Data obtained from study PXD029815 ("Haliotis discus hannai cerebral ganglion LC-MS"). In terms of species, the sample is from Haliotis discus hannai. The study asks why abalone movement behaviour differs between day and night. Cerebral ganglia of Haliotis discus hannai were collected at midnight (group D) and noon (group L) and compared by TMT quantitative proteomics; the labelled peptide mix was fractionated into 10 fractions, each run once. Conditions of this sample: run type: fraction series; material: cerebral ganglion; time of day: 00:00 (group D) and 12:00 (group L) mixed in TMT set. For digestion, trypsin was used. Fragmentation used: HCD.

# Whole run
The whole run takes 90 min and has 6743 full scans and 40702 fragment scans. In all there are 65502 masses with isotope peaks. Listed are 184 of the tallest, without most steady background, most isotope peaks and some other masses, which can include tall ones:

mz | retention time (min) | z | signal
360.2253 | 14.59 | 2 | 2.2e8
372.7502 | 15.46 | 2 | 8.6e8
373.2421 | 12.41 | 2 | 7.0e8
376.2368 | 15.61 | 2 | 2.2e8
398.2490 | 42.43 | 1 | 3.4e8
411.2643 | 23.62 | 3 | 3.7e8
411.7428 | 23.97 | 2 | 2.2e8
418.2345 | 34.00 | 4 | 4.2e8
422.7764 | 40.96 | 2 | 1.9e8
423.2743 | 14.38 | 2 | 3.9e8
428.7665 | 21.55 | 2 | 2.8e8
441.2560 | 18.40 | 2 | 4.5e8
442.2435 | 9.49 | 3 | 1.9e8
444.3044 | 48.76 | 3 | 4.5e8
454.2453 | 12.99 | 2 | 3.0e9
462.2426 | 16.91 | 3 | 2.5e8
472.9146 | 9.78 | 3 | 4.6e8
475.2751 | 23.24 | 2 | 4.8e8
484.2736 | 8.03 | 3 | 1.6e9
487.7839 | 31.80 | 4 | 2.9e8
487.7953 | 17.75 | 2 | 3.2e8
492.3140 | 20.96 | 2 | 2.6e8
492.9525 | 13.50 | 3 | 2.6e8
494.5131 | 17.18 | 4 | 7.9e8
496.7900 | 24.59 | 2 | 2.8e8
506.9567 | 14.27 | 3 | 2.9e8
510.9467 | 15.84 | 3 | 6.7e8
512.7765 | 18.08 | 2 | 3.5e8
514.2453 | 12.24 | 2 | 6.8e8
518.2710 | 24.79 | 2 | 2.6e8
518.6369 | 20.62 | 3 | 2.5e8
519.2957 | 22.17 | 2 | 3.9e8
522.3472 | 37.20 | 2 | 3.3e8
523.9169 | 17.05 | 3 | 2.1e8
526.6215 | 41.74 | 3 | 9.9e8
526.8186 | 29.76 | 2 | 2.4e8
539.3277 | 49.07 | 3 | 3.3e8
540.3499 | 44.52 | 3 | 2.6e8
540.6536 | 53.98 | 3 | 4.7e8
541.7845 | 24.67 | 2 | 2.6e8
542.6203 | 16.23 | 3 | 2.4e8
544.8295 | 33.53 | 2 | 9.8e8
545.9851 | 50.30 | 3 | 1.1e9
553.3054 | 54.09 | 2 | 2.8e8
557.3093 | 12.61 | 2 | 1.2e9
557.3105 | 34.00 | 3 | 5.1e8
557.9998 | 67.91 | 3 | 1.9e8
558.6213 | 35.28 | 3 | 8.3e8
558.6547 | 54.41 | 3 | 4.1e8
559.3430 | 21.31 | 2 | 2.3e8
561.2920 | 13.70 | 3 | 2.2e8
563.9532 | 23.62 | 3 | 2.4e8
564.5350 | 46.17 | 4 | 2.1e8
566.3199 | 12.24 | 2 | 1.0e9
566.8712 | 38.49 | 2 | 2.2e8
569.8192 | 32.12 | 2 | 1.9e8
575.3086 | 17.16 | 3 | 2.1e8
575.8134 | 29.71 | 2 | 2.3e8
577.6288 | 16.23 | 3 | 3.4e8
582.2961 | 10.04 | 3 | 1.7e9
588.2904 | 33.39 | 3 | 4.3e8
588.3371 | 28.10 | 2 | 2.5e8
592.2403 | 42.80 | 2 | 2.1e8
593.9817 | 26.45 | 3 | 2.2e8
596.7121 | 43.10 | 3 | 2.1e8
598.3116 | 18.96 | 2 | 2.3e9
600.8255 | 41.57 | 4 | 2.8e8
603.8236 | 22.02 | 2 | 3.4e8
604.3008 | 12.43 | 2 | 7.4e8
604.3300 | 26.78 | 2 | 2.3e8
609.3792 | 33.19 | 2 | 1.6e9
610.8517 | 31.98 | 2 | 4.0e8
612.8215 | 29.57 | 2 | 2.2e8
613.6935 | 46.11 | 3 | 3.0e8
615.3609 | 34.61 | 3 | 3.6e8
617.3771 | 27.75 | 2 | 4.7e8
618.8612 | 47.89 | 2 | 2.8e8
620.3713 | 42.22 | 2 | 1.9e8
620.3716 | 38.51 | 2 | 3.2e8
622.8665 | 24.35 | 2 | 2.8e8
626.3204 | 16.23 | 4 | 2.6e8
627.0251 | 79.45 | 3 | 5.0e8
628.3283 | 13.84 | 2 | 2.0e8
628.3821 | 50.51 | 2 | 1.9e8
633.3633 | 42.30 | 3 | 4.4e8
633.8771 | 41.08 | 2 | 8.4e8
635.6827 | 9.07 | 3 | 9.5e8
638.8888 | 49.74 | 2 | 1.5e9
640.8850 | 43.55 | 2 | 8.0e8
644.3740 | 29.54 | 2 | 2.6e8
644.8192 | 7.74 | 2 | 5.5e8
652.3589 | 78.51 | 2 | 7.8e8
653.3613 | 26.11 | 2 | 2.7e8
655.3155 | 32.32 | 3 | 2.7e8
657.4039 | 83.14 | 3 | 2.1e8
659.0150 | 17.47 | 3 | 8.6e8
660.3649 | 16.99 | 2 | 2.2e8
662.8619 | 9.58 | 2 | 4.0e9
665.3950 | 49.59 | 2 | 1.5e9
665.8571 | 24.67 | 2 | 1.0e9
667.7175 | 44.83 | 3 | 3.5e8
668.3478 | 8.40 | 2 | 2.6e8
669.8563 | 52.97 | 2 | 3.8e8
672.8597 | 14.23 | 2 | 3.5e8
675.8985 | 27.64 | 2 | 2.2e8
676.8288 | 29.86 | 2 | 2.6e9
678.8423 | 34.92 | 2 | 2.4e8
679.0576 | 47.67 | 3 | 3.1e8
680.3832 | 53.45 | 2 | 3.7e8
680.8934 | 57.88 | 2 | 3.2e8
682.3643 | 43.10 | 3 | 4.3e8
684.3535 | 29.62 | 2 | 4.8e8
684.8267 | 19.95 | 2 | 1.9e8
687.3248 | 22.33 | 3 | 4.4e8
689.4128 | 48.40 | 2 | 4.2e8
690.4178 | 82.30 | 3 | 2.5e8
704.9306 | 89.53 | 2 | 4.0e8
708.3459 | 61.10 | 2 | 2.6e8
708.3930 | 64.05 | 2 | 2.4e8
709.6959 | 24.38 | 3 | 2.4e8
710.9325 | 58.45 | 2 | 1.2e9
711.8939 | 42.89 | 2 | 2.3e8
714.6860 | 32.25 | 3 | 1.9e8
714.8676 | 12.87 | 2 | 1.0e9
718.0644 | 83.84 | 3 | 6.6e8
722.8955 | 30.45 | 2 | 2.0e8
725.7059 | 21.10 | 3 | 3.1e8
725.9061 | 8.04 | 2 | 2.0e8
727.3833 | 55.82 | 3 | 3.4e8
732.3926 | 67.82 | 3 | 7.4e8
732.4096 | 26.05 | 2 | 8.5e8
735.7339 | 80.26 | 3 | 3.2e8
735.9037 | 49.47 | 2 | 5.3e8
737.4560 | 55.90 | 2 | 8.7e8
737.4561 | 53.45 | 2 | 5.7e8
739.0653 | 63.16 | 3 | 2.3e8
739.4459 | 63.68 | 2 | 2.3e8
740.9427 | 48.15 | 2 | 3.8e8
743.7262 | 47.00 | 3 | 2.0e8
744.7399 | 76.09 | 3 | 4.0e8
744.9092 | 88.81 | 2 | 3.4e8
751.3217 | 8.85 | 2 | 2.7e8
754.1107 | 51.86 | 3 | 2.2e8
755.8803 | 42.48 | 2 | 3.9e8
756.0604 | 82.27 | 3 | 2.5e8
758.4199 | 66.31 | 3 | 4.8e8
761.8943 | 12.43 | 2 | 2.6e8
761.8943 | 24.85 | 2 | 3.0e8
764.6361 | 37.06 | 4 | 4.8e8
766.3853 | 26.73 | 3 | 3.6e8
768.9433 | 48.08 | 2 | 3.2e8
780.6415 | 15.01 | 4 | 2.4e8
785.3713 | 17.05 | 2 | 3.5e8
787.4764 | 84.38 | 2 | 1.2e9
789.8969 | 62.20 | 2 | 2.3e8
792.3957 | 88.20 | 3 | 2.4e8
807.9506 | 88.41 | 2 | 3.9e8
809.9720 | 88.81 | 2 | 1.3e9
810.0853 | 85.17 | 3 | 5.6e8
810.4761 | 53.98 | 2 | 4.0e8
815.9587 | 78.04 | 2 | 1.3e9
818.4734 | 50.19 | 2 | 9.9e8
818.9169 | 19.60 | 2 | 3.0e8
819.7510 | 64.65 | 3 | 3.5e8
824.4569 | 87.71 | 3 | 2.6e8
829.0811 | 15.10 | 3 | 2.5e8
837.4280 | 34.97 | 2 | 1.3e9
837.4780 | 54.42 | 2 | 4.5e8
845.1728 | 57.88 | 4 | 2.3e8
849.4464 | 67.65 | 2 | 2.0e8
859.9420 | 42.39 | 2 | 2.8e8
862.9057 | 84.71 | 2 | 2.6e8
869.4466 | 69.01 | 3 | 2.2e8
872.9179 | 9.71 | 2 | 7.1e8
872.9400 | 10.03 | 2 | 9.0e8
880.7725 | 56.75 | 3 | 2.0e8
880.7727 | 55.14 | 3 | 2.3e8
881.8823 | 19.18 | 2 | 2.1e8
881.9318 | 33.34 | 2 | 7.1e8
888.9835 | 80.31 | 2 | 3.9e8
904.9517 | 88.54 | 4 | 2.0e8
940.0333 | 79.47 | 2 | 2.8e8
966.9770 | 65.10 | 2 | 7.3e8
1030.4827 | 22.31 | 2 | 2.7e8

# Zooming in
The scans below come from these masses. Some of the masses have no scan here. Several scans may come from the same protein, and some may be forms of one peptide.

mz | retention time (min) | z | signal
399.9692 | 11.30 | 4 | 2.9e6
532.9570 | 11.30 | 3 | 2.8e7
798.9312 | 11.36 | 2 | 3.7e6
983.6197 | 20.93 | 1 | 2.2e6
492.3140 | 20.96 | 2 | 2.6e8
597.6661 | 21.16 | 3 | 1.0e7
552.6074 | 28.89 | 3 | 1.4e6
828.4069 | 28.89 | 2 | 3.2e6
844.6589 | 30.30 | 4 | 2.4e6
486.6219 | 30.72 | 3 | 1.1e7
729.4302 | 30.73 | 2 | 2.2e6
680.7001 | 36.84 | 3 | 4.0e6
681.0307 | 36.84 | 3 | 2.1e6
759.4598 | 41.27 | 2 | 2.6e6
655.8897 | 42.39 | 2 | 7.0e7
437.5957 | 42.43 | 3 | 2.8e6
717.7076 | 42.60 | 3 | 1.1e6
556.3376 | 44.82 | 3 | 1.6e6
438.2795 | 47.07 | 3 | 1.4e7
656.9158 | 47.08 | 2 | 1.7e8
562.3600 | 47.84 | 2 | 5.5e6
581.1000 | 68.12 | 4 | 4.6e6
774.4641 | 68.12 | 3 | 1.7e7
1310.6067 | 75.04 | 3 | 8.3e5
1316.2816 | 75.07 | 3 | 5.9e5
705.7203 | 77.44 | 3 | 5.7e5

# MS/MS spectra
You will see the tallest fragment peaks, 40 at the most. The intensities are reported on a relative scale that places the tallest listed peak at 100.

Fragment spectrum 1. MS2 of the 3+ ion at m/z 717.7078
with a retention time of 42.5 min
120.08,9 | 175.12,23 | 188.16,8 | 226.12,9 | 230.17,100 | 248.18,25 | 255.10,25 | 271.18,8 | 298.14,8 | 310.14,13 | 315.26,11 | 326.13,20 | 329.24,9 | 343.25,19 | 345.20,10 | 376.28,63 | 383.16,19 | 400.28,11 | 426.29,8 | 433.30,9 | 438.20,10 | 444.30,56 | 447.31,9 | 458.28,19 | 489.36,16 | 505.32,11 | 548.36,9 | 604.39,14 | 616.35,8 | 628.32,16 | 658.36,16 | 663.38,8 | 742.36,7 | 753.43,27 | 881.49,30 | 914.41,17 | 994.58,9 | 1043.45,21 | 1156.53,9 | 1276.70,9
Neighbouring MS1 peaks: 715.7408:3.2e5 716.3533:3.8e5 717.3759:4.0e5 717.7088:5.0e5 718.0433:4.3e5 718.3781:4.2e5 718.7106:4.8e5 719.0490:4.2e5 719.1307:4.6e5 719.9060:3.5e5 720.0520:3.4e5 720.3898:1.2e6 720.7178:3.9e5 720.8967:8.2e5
Peptide call: [TMT6plex]-LTPPDQLIEGN[Deamidated]NSHTQR via the M+1 peak
Chance of being right: 75%
Not ruled out: [TMT6plex]-LTPPDQLIEGNN[Deamidated]SHTQR via the M+1 peak (confidence 10%)
From: Hsp20 (hsp20, A0A165BF35, Haliotis discus)
Assigned peaks (first sequence): y1 (175.12) | y5 (628.32) | y6 (742.36) | y8 (914.41) | y9 (1043.45) | y10 (1156.53) | b1 (343.25) | b2 (444.30) | b5 (753.43) | b6 (881.49) | b7 (994.58) | b2-H2O (426.29) | b10-NH3 (1276.70) | a1 (315.26) | PPD internal (310.14) | PPDQ internal (438.20) | intact tag (230.17)

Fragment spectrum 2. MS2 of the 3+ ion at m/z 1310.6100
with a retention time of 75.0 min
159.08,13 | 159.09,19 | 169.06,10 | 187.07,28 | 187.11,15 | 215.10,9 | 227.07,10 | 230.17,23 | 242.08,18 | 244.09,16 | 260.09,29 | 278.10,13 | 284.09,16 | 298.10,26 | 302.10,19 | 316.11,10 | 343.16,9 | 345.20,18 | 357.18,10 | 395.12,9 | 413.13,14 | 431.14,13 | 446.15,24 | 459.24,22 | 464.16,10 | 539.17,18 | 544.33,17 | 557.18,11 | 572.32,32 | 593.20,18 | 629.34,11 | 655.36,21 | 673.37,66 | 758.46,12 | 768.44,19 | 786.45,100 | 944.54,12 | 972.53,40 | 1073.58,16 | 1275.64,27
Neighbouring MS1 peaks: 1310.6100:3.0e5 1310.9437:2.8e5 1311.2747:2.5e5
Peptide call: [TMT6plex]-DNLTLWTSDMQTEGEDSQK[TMT6plex]DQLQDVEGEDGS via the M+1 peak
Chance of being right: 85%
From: 14-3-3 protein epsilon (A0A977THL8, Haliotis discus)
Assigned peaks: y3 (278.10) | y5 (464.16) | y6 (593.20) | b1 (345.20) | b2 (459.24) | b3 (572.32) | b4 (673.37) | b5 (786.45) | b6 (972.53) | b7 (1073.58) | b9 (1275.64) | y3-H2O (260.09) | y5-H2O (446.15) | b4-H2O (655.36) | b5-H2O (768.44) | a3 (544.33) | a5 (758.46) | a6 (944.54) | EG-CO internal (159.08) | EG-H2O internal (169.06) | EG internal (187.07) | DV-CO internal (187.11) | DV internal (215.10) | DQ internal (244.09) | GED-H2O internal (284.09) | EGE-H2O internal (298.10) | GED internal (302.10) | EGE internal (316.11) | QDV internal (343.16) | DQL internal (357.18) | EGED internal (431.14) | imm. W (159.09) | intact tag (230.17)

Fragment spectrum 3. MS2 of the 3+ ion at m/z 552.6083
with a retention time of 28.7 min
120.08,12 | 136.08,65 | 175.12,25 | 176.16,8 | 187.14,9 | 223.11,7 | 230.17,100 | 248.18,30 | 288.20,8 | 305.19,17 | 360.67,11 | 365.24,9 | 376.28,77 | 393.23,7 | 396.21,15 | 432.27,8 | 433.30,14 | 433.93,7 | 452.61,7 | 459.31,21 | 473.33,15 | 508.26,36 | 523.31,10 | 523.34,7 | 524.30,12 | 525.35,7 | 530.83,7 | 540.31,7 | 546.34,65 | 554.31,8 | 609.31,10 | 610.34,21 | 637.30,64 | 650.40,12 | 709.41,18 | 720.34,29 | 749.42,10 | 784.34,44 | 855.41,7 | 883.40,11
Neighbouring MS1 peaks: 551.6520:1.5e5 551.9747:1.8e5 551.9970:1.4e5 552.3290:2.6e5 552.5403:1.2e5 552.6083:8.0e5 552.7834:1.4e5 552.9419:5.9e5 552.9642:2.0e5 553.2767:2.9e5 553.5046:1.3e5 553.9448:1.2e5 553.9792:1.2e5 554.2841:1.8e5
Peptide call: [TMT6plex]-YDEM[Oxidation]VYSM[Oxidation]K[TMT6plex]
Chance of being right: 99%
From: 14-3-3 protein epsilon (A0A977THL8, Haliotis discus)
Assigned peaks: y1 (376.28) | y2 (523.31) | y3 (610.34) | b1 (393.23) | b2 (508.26) | b3 (637.30) | b4 (784.34) | b5 (883.40) | y2-CH4SO (459.31) | y3-CH4SO (546.34) | y4-CH4SO (709.41) | b4-CH4SO (720.34) | a1 (365.24) | a3 (609.31) | a5 (855.41) | imm. Y (136.08) | intact tag (230.17)

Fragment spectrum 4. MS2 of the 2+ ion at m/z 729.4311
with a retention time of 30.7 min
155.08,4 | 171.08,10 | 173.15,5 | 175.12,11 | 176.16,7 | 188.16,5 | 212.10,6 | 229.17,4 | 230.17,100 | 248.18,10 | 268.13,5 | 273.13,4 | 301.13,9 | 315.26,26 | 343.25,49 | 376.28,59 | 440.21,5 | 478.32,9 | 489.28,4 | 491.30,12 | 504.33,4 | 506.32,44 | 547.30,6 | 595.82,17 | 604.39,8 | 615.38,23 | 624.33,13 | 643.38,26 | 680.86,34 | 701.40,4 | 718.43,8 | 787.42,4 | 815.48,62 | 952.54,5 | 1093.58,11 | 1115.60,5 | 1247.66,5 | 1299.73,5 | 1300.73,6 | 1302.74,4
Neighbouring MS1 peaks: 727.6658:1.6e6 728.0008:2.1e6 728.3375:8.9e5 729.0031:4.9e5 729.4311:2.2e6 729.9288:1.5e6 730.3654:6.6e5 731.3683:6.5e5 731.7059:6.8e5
Peptide call: [TMT6plex]-IYHPNIDK[TMT6plex]
Chance of being right: 99%
From: Ubiquitin-conjugating enzyme E2 (UBE2, A0A0H4PMP3, Haliotis discus)
Assigned peaks: y1 (376.28) | y2 (491.30) | y3 (604.39) | y4 (718.43) | y5 (815.48) | y6 (952.54) | y7 (1115.60) | b1 (343.25) | b2 (506.32) | b3 (643.38) | y4-NH3 (701.40) | a1 (315.26) | a2 (478.32) | a3 (615.38) | PN internal (212.10) | YH-CO internal (273.13) | YH internal (301.13) | PNID internal (440.21) | intact tag (230.17)

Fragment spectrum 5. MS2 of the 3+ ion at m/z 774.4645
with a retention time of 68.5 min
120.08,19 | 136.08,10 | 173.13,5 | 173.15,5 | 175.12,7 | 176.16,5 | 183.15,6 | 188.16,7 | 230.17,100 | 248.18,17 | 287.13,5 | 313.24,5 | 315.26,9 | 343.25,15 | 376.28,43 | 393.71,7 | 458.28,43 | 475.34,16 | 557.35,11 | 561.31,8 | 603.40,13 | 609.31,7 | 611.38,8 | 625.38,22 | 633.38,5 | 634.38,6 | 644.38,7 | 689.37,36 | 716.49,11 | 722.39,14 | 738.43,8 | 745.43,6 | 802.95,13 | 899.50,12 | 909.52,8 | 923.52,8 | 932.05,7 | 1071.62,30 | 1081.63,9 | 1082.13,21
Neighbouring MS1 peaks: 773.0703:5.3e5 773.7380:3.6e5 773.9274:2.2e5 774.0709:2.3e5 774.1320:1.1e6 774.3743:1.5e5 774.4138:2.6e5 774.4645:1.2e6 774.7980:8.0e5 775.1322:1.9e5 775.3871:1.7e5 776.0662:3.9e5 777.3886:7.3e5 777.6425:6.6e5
Peptide call: [TMT6plex]-LDVSTFK[TMT6plex]PEEIQVK[TMT6plex] via the M+1 peak
Chance of being right: 99%
From: Hsp20 (hsp20, A0A165BF35, Haliotis discus)
Assigned peaks: y1 (376.28) | y2 (475.34) | y3 (603.40) | y4 (716.49) | y7 (1071.62) | y12++ (932.05) | b1 (343.25) | b2 (458.28) | b3 (557.35) | b4 (644.38) | b5 (745.43) | b7++ (625.38) | b9++ (738.43) | b10++ (802.95) | b12++ (923.52) | a1 (315.26) | imm. F (120.08) | intact tag (230.17)

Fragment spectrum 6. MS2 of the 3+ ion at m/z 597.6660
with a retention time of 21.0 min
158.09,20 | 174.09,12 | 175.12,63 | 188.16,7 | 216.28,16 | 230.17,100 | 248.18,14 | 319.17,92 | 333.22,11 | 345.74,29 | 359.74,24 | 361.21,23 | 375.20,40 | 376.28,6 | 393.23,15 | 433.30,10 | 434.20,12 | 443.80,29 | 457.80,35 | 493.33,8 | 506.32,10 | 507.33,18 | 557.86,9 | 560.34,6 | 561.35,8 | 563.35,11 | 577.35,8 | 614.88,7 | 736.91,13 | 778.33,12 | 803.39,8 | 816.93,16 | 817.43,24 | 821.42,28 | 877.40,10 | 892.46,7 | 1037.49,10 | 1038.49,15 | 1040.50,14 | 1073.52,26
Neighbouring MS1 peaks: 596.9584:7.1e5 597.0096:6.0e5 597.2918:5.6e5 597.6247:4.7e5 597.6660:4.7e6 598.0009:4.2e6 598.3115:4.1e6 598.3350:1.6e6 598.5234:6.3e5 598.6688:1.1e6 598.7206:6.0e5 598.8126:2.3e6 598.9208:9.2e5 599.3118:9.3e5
Peptide call: [TMT6plex]-MK[TMT6plex]PVVTNEDGSR
Chance of being right: 99%
From: Hsp20 (hsp20, A0A165BF35, Haliotis discus)
Assigned peaks: y1 (175.12) | y3 (319.17) | y4 (434.20) | y7 (778.33) | y8 (877.40) | y10 (1073.52) | b1 (361.21) | b2++ (359.74) | b4++ (457.80) | b5++ (507.33) | b6++ (557.86) | b7++ (614.88) | b9++ (736.91) | y1-NH3 (158.09) | a1 (333.22) | intact tag (230.17)

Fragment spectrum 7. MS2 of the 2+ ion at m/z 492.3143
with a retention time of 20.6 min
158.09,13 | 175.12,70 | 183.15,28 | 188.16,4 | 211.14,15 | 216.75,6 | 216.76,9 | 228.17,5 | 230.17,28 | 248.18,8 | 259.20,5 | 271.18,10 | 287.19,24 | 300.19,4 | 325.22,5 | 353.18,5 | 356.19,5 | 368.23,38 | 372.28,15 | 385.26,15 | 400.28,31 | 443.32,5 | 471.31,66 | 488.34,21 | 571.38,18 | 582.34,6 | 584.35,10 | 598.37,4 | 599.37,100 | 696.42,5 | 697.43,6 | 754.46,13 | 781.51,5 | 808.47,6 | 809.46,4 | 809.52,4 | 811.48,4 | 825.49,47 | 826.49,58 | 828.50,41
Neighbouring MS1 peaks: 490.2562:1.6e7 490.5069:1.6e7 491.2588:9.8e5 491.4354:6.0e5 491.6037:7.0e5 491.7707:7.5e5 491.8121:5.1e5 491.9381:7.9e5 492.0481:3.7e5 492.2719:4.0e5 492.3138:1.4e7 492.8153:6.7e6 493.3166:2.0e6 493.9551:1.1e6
Peptide call: [TMT6plex]-GLAQPIR
Chance of being right: 99%
From: glutathione transferase (B3VDE4, Haliotis discus)
Assigned peaks: y1 (175.12) | y3 (385.26) | y5 (584.35) | y6 (697.43) | b1 (287.19) | b2 (400.28) | b3 (471.31) | b4 (599.37) | b5 (696.42) | y1-NH3 (158.09) | y2-NH3 (271.18) | y3-NH3 (368.23) | b4-NH3 (582.34) | a1 (259.20) | a2 (372.28) | a3 (443.32) | a4 (571.38) | PI-CO internal (183.15) | PI internal (211.14) | intact tag (230.17)

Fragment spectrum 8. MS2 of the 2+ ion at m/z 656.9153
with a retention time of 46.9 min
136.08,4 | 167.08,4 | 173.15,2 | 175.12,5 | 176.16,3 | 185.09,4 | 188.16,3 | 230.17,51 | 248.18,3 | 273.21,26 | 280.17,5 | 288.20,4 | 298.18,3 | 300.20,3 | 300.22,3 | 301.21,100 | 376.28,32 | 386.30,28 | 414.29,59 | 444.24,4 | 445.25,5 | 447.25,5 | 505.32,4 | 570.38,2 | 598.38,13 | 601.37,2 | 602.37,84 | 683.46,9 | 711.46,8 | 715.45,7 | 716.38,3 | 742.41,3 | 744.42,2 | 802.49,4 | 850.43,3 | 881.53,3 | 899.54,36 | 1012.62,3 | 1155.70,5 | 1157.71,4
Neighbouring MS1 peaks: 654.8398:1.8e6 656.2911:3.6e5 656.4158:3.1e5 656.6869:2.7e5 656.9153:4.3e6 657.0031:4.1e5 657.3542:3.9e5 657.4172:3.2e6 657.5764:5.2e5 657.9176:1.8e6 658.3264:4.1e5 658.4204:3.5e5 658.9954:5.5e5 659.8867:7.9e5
Peptide call: [TMT6plex]-ALPSIPEK[TMT6plex]
Chance of being right: 35%
Not ruled out: [TMT6plex]-ALPSPIEK[TMT6plex] (confidence 35%)
Two adjacent residues could be the other way round.
Assigned peaks (first sequence): y1 (376.28) | y2 (505.32) | y3 (602.37) | y4 (715.45) | y5 (802.49) | y6 (899.54) | y7 (1012.62) | b1 (301.21) | b2 (414.29) | b4 (598.38) | b5 (711.46) | y6-H2O (881.53) | a1 (273.21) | a2 (386.30) | a4 (570.38) | a5 (683.46) | PS-H2O internal (167.08) | PS internal (185.09) | LPS-H2O internal (280.17) | LPS internal (298.18) | intact tag (230.17)

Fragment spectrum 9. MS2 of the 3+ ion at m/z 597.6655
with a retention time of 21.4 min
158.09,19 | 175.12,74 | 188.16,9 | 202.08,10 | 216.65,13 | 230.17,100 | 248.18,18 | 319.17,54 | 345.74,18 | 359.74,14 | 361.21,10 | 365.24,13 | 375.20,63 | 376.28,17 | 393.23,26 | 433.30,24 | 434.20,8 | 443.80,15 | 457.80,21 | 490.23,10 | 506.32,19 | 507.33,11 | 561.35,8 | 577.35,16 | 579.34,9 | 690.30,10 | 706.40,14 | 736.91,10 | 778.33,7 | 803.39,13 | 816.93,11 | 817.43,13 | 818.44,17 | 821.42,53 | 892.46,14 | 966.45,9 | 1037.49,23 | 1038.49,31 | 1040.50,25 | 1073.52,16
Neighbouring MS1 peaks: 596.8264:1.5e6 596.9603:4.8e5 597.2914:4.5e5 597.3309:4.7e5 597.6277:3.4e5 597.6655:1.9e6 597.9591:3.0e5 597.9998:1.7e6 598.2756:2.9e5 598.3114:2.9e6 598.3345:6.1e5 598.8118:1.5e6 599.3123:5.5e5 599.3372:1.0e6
The same precursor as scan 6 and at about the same time. Shared peaks include scan 6's b4++, b5++, b9++, y1, y3, y4, y7 and y10.
Peptide call: [TMT6plex]-MK[TMT6plex]PVVTNEDGSR
Chance of being right: 99%
From: Hsp20 (hsp20, A0A165BF35, Haliotis discus)
Assigned peaks: y1 (175.12) | y3 (319.17) | y4 (434.20) | y7 (778.33) | y10 (1073.52) | b1 (361.21) | b2++ (359.74) | b4++ (457.80) | b5++ (507.33) | b9++ (736.91) | y1-NH3 (158.09) | intact tag (230.17)

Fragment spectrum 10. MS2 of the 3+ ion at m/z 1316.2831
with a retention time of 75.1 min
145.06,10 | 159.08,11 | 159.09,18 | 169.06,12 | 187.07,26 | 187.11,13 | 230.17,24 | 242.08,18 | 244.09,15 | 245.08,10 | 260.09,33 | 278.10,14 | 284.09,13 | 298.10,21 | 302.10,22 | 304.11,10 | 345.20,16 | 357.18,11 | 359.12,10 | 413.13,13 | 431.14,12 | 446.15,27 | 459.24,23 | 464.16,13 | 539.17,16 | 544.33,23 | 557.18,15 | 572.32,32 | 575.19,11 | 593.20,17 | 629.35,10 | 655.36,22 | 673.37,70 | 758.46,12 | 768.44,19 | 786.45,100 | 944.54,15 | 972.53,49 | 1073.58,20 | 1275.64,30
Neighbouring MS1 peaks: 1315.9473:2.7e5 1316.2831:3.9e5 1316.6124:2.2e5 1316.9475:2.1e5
Peptide call: [TMT6plex]-DNLTLWTSDM[Oxidation]QTEGEDSQK[TMT6plex]DQLQDVEGEDGS via the M+2 peak
Chance of being right: 80%
From: 14-3-3 protein epsilon (A0A977THL8, Haliotis discus), if the peptide is right
Assigned peaks: y3 (278.10) | y5 (464.16) | y6 (593.20) | b1 (345.20) | b2 (459.24) | b3 (572.32) | b4 (673.37) | b5 (786.45) | b6 (972.53) | b7 (1073.58) | b9 (1275.64) | y2-H2O (145.06) | y3-H2O (260.09) | y5-H2O (446.15) | y6-H2O (575.19) | b4-H2O (655.36) | b5-H2O (768.44) | a3 (544.33) | a5 (758.46) | a6 (944.54) | EG-CO internal (159.08) | EG-H2O internal (169.06) | EG internal (187.07) | DQ internal (244.09) | ED internal (245.08) | GED-H2O internal (284.09) | GED internal (302.10) | TSD internal (304.11) | DQL internal (357.18) | GEDG internal (359.12) | EGED internal (431.14) | imm. W (159.09) | intact tag (230.17)

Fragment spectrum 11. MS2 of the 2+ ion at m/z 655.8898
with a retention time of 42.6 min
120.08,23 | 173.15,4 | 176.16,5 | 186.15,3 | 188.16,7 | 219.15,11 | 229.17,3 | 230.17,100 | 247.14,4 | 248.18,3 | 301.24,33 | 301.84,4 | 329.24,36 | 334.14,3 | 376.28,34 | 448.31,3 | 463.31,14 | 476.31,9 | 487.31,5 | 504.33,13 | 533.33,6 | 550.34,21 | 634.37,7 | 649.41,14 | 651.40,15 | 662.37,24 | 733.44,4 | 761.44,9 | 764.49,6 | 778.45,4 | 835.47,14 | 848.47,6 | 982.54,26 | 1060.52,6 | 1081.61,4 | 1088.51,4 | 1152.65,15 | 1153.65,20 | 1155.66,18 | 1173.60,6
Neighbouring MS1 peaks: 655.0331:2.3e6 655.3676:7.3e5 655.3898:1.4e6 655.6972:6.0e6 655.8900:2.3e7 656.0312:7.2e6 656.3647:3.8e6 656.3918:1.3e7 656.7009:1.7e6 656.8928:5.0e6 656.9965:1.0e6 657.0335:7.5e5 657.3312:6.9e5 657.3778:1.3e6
Peptide call: [TMT6plex]-VFASVDSK[TMT6plex]
Chance of being right: 99%
From: Aquaporin 4.2-like protein (A0A7S4ZE72, Haliotis discus)
Assigned peaks: y1 (376.28) | y2 (463.31) | y6 (835.47) | y7 (982.54) | b1 (329.24) | b2 (476.31) | b4 (634.37) | b5 (733.44) | b6 (848.47) | a1 (301.24) | a2 (448.31) | imm. F (120.08) | intact tag (230.17)

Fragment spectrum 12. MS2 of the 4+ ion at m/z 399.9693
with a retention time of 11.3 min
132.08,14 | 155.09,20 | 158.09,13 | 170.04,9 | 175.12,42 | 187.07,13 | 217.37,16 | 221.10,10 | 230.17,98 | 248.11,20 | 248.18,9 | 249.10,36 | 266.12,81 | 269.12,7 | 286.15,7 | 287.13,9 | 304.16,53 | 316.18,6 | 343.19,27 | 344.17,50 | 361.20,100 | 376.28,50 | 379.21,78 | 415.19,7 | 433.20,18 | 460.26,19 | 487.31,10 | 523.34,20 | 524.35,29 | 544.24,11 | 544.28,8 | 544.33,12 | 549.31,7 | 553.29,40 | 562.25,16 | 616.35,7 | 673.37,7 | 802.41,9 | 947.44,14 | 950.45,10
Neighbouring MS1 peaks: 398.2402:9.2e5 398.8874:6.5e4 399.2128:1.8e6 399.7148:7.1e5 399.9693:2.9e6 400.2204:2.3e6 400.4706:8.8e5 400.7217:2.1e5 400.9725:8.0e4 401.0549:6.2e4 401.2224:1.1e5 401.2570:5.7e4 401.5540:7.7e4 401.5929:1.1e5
Peptide call: HQLLGEK[TMT6plex]EEER
Chance of being right: 99%
From: glutathione transferase (B3VDE4, Haliotis discus)
Assigned peaks: y1 (175.12) | y2 (304.16) | y3 (433.20) | y4 (562.25) | y5++ (460.26) | y7++ (553.29) | b2 (266.12) | b3 (379.21) | b5 (549.31) | y1-NH3 (158.09) | y2-H2O (286.15) | y2-NH3 (287.13) | y3-H2O (415.19) | y4-H2O (544.24) | y7-H2O++ (544.28) | b2-H2O (248.11) | b2-NH3 (249.10) | b3-H2O (361.20) | GE internal (187.07) | EK[TMT6plex] internal (487.31) | GEK[TMT6plex] internal (544.33) | EK[TMT6plex]E internal (616.35) | GEK[TMT6plex]E internal (673.37) | intact tag (230.17)

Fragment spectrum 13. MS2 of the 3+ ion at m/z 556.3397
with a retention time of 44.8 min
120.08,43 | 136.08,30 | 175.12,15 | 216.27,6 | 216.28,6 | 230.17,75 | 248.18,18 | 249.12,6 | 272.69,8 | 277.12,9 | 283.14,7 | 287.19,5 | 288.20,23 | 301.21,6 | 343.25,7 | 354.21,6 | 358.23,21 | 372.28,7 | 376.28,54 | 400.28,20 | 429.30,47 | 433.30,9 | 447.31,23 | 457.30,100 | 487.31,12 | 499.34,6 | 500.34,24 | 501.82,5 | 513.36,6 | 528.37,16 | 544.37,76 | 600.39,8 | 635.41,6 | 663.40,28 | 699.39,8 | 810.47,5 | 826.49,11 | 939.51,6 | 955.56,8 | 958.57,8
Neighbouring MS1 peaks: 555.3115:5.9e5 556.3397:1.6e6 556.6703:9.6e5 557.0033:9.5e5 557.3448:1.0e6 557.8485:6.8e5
Peptide call: K[TMT6plex]AAYFEALPAK[TMT6plex]
Chance of being right: 95%
From: glutathione transferase (B3VDE4, Haliotis discus)
Assigned peaks: y1 (376.28) | y2 (447.31) | y3 (544.37) | y3++ (272.69) | b2 (429.30) | b3 (500.34) | b4 (663.40) | b5 (810.47) | b6 (939.51) | a4 (635.41) | FE-CO internal (249.12) | FE internal (277.12) | imm. F (120.08) | imm. Y (136.08) | intact tag (230.17)

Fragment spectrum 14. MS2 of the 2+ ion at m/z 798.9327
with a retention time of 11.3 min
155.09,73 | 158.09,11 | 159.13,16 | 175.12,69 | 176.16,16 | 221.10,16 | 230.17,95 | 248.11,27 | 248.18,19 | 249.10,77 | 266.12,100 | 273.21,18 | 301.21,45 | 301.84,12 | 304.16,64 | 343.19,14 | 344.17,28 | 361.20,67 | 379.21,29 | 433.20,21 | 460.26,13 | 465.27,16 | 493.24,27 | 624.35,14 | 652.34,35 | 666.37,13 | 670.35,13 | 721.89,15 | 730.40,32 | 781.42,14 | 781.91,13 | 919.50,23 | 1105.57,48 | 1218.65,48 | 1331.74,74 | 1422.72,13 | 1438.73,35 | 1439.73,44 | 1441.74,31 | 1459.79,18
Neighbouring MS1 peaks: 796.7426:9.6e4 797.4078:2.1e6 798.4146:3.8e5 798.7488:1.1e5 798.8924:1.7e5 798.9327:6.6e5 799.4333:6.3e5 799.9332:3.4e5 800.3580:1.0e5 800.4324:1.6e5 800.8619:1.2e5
The same neutral mass as scan 12, in a different charge state and at about the same time. Recurring here: that scan's b2, b3, y1, y2, y3 and y5++.
Peptide call: HQLLGEK[TMT6plex]EEER
Chance of being right: 99%
From: glutathione transferase (B3VDE4, Haliotis discus)
Assigned peaks: y1 (175.12) | y2 (304.16) | y3 (433.20) | y5 (919.50) | y5++ (460.26) | y7 (1105.57) | y8 (1218.65) | y9 (1331.74) | y9++ (666.37) | y10 (1459.79) | y10++ (730.40) | b2 (266.12) | b3 (379.21) | y1-NH3 (158.09) | y10-NH3++ (721.89) | b2-H2O (248.11) | b2-NH3 (249.10) | b3-H2O (361.20) | intact tag (230.17)

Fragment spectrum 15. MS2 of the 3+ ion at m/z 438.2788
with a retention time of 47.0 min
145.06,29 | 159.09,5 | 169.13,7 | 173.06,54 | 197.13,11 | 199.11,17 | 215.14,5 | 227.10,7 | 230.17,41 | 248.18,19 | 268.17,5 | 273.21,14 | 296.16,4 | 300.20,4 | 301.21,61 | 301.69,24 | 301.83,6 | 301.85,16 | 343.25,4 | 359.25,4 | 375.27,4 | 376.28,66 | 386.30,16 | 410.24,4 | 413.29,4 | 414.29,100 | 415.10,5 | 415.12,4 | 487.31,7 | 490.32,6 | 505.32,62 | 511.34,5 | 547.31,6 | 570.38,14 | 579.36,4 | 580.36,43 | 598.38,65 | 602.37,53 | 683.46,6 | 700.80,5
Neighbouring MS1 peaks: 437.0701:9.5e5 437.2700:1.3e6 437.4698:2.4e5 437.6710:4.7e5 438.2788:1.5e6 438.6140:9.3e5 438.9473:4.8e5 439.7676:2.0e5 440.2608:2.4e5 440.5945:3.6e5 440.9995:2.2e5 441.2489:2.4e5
Peptide call: [TMT6plex]-ALPSPIEK[TMT6plex]
Chance of being right: 85%
Not ruled out: [TMT6plex]-ALPSIPEK[TMT6plex] (confidence 15%)
Two adjacent residues could be the other way round.
Assigned peaks (first sequence): y1 (376.28) | y2 (505.32) | y5+++ (268.17) | b1 (301.21) | b2 (414.29) | b3 (511.34) | b4 (598.38) | y1-NH3 (359.25) | y2-H2O (487.31) | b4-H2O (580.36) | a1 (273.21) | a2 (386.30) | a4 (570.38) | intact tag (230.17)

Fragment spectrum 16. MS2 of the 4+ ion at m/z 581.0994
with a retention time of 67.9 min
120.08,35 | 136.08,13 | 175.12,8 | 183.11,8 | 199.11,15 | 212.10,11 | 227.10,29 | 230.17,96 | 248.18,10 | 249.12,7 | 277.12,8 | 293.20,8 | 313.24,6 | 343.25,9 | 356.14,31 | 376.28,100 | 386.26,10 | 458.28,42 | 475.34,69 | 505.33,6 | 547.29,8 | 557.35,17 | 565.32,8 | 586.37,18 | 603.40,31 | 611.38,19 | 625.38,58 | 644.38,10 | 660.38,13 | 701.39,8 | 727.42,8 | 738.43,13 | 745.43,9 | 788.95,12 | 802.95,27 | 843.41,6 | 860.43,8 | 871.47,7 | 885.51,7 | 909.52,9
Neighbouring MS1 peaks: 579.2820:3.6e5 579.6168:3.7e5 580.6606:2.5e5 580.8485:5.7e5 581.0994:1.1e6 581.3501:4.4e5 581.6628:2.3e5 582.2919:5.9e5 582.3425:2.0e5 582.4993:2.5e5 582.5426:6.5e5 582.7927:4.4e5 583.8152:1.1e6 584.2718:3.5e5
Peptide call: [TMT6plex]-LDVSTFK[TMT6plex]PEEIQVK[TMT6plex] via the M+1 peak
Chance of being right: 99%
From: Hsp20 (hsp20, A0A165BF35, Haliotis discus)
Assigned peaks: y1 (376.28) | y2 (475.34) | y3 (603.40) | b1 (343.25) | b2 (458.28) | b3 (557.35) | b4 (644.38) | b5 (745.43) | b7++ (625.38) | b9++ (738.43) | b10++ (802.95) | y3-NH3 (586.37) | b5-H2O (727.42) | PE-CO internal (199.11) | PE internal (227.10) | TF internal (249.12) | PEE internal (356.14) | FK[TMT6plex] internal (505.33) | imm. F (120.08) | intact tag (230.17)

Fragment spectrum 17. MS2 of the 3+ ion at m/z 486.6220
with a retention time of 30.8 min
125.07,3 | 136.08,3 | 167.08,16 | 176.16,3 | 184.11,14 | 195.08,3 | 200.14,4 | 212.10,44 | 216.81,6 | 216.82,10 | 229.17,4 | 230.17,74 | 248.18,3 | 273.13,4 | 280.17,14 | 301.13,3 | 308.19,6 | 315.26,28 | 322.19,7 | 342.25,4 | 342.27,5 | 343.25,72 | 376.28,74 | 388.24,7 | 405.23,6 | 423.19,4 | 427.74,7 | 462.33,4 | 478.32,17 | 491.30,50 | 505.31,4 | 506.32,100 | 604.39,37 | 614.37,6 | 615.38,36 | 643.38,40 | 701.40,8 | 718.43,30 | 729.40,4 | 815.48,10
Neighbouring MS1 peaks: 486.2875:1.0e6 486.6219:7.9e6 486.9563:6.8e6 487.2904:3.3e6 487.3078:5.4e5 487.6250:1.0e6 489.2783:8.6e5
Same neutral mass as scan 4, in a different charge state and at about the same time. Shared peaks include that scan's b1, b2, b3, y1, y2, y3, y4 and y5.
Peptide call: [TMT6plex]-IYHPNIDK[TMT6plex]
Chance of being right: 99%
From: Ubiquitin-conjugating enzyme E2 (UBE2, A0A0H4PMP3, Haliotis discus)
Assigned peaks: y1 (376.28) | y2 (491.30) | y3 (604.39) | y4 (718.43) | y5 (815.48) | b1 (343.25) | b2 (506.32) | b3 (643.38) | b3++ (322.19) | b5++ (427.74) | y4-NH3 (701.40) | a1 (315.26) | a2 (478.32) | a3 (615.38) | PN-CO internal (184.11) | PN internal (212.10) | YH-CO internal (273.13) | YH internal (301.13) | imm. Y (136.08) | intact tag (230.17)

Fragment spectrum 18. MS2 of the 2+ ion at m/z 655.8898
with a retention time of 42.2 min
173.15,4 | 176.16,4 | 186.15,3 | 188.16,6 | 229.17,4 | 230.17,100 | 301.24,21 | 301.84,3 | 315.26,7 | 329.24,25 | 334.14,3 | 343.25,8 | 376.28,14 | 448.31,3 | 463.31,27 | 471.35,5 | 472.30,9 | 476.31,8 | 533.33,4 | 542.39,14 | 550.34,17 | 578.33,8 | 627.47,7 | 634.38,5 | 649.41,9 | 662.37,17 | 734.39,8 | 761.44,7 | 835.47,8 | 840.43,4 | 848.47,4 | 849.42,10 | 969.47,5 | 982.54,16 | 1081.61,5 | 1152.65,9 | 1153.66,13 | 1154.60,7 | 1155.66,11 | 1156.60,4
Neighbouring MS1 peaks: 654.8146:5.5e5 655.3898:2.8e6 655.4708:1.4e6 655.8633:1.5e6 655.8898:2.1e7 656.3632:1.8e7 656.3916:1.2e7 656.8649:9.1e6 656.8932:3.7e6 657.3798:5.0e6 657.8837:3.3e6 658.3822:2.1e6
The same precursor as scan 11 and at about the same time. Shared peaks include scan 11's b1, b2, b4, b6, y1, y2, y6 and y7.
Peptide call: [TMT6plex]-VFASVDSK[TMT6plex]
Chance of being right: 99%
From: Aquaporin 4.2-like protein (A0A7S4ZE72, Haliotis discus)
Assigned peaks: y1 (376.28) | y2 (463.31) | y3 (578.33) | y6 (835.47) | y7 (982.54) | b1 (329.24) | b2 (476.31) | b4 (634.38) | b6 (848.47) | a1 (301.24) | a2 (448.31) | intact tag (230.17)

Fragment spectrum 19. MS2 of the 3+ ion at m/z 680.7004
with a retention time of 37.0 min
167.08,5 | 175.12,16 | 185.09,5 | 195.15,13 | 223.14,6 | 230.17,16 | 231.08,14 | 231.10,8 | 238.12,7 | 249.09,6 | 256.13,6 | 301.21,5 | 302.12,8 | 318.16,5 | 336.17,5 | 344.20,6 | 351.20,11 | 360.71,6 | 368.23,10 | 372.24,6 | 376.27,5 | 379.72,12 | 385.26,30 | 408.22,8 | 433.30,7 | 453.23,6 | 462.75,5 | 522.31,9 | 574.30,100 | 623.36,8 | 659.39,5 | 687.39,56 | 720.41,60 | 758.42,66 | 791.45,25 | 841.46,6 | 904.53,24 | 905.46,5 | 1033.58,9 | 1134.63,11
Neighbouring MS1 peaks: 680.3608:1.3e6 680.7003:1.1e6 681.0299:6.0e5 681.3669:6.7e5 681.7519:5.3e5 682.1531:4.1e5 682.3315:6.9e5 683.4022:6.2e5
Peptide call: [TMT6plex]-AASDIAM[Oxidation]TELAPTHPIR via the M+1 peak
Chance of being right: 99%
From: 14-3-3 protein epsilon (A0A977THL8, Haliotis discus)
Assigned peaks: y1 (175.12) | y3 (385.26) | y4 (522.31) | y5 (623.36) | y6 (720.41) | y6++ (360.71) | y7 (791.45) | y8 (904.53) | y9 (1033.58) | y10 (1134.63) | b1 (301.21) | b2 (372.24) | b4 (574.30) | b5 (687.39) | b6 (758.42) | b7 (905.46) | y3-NH3 (368.23) | b7-CH4SO (841.46) | a5 (659.39) | M[Oxidation]T-H2O internal (231.08) | TE internal (231.10) | M[Oxidation]T internal (249.09) | PTH-H2O internal (318.16) | PTH internal (336.17) | intact tag (230.17)

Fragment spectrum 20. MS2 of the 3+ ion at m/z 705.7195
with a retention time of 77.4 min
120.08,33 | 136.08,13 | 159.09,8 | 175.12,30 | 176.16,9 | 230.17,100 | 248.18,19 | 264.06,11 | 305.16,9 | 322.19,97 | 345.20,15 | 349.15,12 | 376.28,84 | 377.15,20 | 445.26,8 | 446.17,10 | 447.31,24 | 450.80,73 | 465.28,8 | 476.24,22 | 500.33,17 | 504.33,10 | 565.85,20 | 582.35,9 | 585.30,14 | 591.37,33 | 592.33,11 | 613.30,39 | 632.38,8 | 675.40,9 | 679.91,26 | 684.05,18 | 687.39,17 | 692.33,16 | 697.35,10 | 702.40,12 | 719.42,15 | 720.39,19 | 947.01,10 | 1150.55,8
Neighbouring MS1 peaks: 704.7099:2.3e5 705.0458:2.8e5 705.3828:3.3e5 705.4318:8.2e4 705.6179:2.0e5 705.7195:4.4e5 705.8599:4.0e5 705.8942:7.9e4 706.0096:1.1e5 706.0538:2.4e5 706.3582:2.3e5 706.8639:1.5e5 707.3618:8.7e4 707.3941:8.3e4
Peptide call: [TMT6plex]-VK[TMT6plex]VDVMLDTAM[Oxidation]DFR via the M+1 peak
Chance of being right: 85%
From: glutathione transferase (B3VDE4, Haliotis discus)
Assigned peaks: y1 (175.12) | y2 (322.19) | b4++ (450.80) | b5++ (500.33) | b6++ (565.85) | b8++ (679.91) | y2-NH3 (305.16) | y6-CH4SO (692.33) | y10-CH4SO (1150.55) | precursor-CH4SO+++ (684.05) | imm. F (120.08) | intact tag (230.17)

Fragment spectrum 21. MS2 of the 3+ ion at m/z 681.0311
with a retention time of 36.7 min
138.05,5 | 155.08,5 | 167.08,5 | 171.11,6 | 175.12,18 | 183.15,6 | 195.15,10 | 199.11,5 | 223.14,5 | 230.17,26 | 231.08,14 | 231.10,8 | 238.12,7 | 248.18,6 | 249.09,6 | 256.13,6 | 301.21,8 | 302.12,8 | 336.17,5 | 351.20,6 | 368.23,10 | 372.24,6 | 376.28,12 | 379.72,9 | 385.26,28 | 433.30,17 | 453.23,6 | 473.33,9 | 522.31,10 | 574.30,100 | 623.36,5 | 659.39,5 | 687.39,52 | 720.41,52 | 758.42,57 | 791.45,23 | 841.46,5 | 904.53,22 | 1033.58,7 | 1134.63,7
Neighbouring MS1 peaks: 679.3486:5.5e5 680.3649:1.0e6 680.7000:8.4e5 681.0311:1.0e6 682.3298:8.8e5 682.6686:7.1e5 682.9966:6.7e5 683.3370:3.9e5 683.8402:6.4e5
Peptide call: [TMT6plex]-AASDIAM[Oxidation]TELAPTHPIR via the M+2 peak
Chance of being right: 99%
From: 14-3-3 protein epsilon (A0A977THL8, Haliotis discus)
Assigned peaks: y1 (175.12) | y3 (385.26) | y4 (522.31) | y5 (623.36) | y6 (720.41) | y7 (791.45) | y8 (904.53) | y9 (1033.58) | y10 (1134.63) | b1 (301.21) | b2 (372.24) | b4 (574.30) | b5 (687.39) | b6 (758.42) | y3-NH3 (368.23) | b7-CH4SO (841.46) | a5 (659.39) | PT-CO internal (171.11) | PT internal (199.11) | M[Oxidation]T-H2O internal (231.08) | TE internal (231.10) | M[Oxidation]T internal (249.09) | PTH internal (336.17) | intact tag (230.17)

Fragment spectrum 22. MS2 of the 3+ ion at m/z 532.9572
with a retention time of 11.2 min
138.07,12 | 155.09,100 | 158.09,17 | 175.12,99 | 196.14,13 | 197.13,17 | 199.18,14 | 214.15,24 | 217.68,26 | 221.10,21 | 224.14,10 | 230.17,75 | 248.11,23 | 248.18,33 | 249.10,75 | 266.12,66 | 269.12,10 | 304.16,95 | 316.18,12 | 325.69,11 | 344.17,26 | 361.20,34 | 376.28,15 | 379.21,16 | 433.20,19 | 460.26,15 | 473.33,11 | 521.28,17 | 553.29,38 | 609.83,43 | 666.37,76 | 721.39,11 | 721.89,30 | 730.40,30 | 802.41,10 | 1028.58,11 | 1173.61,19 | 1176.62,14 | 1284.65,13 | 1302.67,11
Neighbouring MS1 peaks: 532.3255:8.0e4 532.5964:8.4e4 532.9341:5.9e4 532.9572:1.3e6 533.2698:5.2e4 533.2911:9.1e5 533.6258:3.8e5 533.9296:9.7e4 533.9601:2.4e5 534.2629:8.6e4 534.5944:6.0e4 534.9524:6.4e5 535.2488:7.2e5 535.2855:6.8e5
Same neutral mass as scan 14, in a different charge state and at about the same time. The peaks in common include scan 14's b2, b3, y1, y2, y3, y5++, y9++ and y10++.
Peptide call: HQLLGEK[TMT6plex]EEER
Chance of being right: 99%
From: glutathione transferase (B3VDE4, Haliotis discus)
Assigned peaks: y1 (175.12) | y2 (304.16) | y3 (433.20) | y5++ (460.26) | y7++ (553.29) | y8++ (609.83) | y9++ (666.37) | y10++ (730.40) | b2 (266.12) | b3 (379.21) | y1-NH3 (158.09) | y10-H2O++ (721.39) | y10-NH3++ (721.89) | b2-H2O (248.11) | b2-NH3 (249.10) | b3-H2O (361.20) | intact tag (230.17)

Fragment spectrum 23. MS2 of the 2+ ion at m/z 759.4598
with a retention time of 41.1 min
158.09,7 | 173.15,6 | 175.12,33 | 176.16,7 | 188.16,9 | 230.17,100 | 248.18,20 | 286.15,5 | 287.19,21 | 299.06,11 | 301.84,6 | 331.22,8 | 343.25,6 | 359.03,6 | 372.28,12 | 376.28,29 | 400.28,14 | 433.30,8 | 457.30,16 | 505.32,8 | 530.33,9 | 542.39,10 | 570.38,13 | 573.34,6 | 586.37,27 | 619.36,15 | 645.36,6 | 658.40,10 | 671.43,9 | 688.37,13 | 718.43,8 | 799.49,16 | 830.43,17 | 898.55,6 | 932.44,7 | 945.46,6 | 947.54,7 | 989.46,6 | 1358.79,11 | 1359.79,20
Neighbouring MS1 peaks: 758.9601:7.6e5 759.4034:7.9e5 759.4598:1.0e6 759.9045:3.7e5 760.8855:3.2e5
Peptide call: [TMT6plex]-GLGLTQVNEK[TMT6plex] via the M+1 peak
Chance of being right: 99%
From: Aquaporin 4.2-like protein (A0A7S4ZE72, Haliotis discus)
Assigned peaks: y1 (376.28) | y2 (505.32) | y3 (619.36) | y4 (718.43) | y6 (947.54) | b1 (287.19) | b2 (400.28) | b3 (457.30) | b4 (570.38) | b5 (671.43) | b6 (799.49) | b7 (898.55) | a2 (372.28) | a4 (542.39) | intact tag (230.17)

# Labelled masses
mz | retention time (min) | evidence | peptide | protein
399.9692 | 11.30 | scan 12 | HQLLGEK[TMT6plex]EEER | glutathione transferase (B3VDE4)
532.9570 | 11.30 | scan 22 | HQLLGEK[TMT6plex]EEER | glutathione transferase (B3VDE4)
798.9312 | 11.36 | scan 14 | HQLLGEK[TMT6plex]EEER | glutathione transferase (B3VDE4)
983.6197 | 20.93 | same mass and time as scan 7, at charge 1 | [TMT6plex]-GLAQPIR | glutathione transferase (B3VDE4)
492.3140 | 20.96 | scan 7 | [TMT6plex]-GLAQPIR | glutathione transferase (B3VDE4)
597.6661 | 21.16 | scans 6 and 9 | [TMT6plex]-MK[TMT6plex]PVVTNEDGSR | hsp20
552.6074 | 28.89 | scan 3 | [TMT6plex]-YDEM[Oxidation]VYSM[Oxidation]K[TMT6plex] | 14-3-3 protein epsilon (A0A977THL8)
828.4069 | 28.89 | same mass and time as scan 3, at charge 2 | [TMT6plex]-YDEM[Oxidation]VYSM[Oxidation]K[TMT6plex] | 14-3-3 protein epsilon (A0A977THL8)
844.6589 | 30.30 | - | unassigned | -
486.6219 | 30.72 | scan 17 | [TMT6plex]-IYHPNIDK[TMT6plex] | UBE2
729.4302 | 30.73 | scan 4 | [TMT6plex]-IYHPNIDK[TMT6plex] | UBE2
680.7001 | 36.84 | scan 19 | [TMT6plex]-AASDIAM[Oxidation]TELAPTHPIR via the M+1 peak | 14-3-3 protein epsilon (A0A977THL8)
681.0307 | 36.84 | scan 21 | [TMT6plex]-AASDIAM[Oxidation]TELAPTHPIR via the M+2 peak | 14-3-3 protein epsilon (A0A977THL8)
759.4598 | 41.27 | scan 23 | [TMT6plex]-GLGLTQVNEK[TMT6plex] via the M+1 peak | Aquaporin 4.2-like protein (A0A7S4ZE72)
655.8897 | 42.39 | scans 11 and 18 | [TMT6plex]-VFASVDSK[TMT6plex] | Aquaporin 4.2-like protein (A0A7S4ZE72)
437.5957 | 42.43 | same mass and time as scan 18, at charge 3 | [TMT6plex]-VFASVDSK[TMT6plex] | Aquaporin 4.2-like protein (A0A7S4ZE72)
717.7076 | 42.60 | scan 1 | [TMT6plex]-LTPPDQLIEGN[Deamidated]NSHTQR via the M+1 peak (uncertain) | hsp20
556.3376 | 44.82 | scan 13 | K[TMT6plex]AAYFEALPAK[TMT6plex] | glutathione transferase (B3VDE4)
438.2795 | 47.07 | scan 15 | [TMT6plex]-ALPSPIEK[TMT6plex] | -
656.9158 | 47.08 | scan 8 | [TMT6plex]-ALPSIPEK[TMT6plex] (only a guess) | -
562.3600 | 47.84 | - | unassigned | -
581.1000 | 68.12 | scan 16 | [TMT6plex]-LDVSTFK[TMT6plex]PEEIQVK[TMT6plex] via the M+1 peak | hsp20
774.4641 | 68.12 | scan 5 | [TMT6plex]-LDVSTFK[TMT6plex]PEEIQVK[TMT6plex] via the M+1 peak | hsp20
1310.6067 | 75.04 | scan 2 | [TMT6plex]-DNLTLWTSDMQTEGEDSQK[TMT6plex]DQLQDVEGEDGS via the M+1 peak | 14-3-3 protein epsilon (A0A977THL8)
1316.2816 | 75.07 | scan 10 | [TMT6plex]-DNLTLWTSDM[Oxidation]QTEGEDSQK[TMT6plex]DQLQDVEGEDGS via the M+2 peak (uncertain) | 14-3-3 protein epsilon (A0A977THL8), if the peptide is right
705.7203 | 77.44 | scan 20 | [TMT6plex]-VK[TMT6plex]VDVMLDTAM[Oxidation]DFR via the M+1 peak | glutathione transferase (B3VDE4)

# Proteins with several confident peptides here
- Scans 1, 5, 6, 9 and 16: 3 peptides of Hsp20 (hsp20, A0A165BF35, Haliotis discus). These scans cover residues 42-58, 63-74 and 80-93 of its 168 residues.
- Scans 2, 3, 19 and 21: 3 peptides of 14-3-3 protein epsilon (A0A977THL8, Haliotis discus). These scans cover residues 28-36, 164-180 and 236-266 of its 266 residues. Scan 10 may belong here too.
- Scans 7, 12, 13, 14, 20 and 22: 4 peptides of glutathione transferase (B3VDE4, Haliotis discus). These scans cover residues 11-17, 83-107 and 123-133 of its 215 residues.
- Scans 11, 18 and 23: 2 peptides of Aquaporin 4.2-like protein (A0A7S4ZE72, Haliotis discus). These scans cover residues 131-140 and 161-168 of its 306 residues.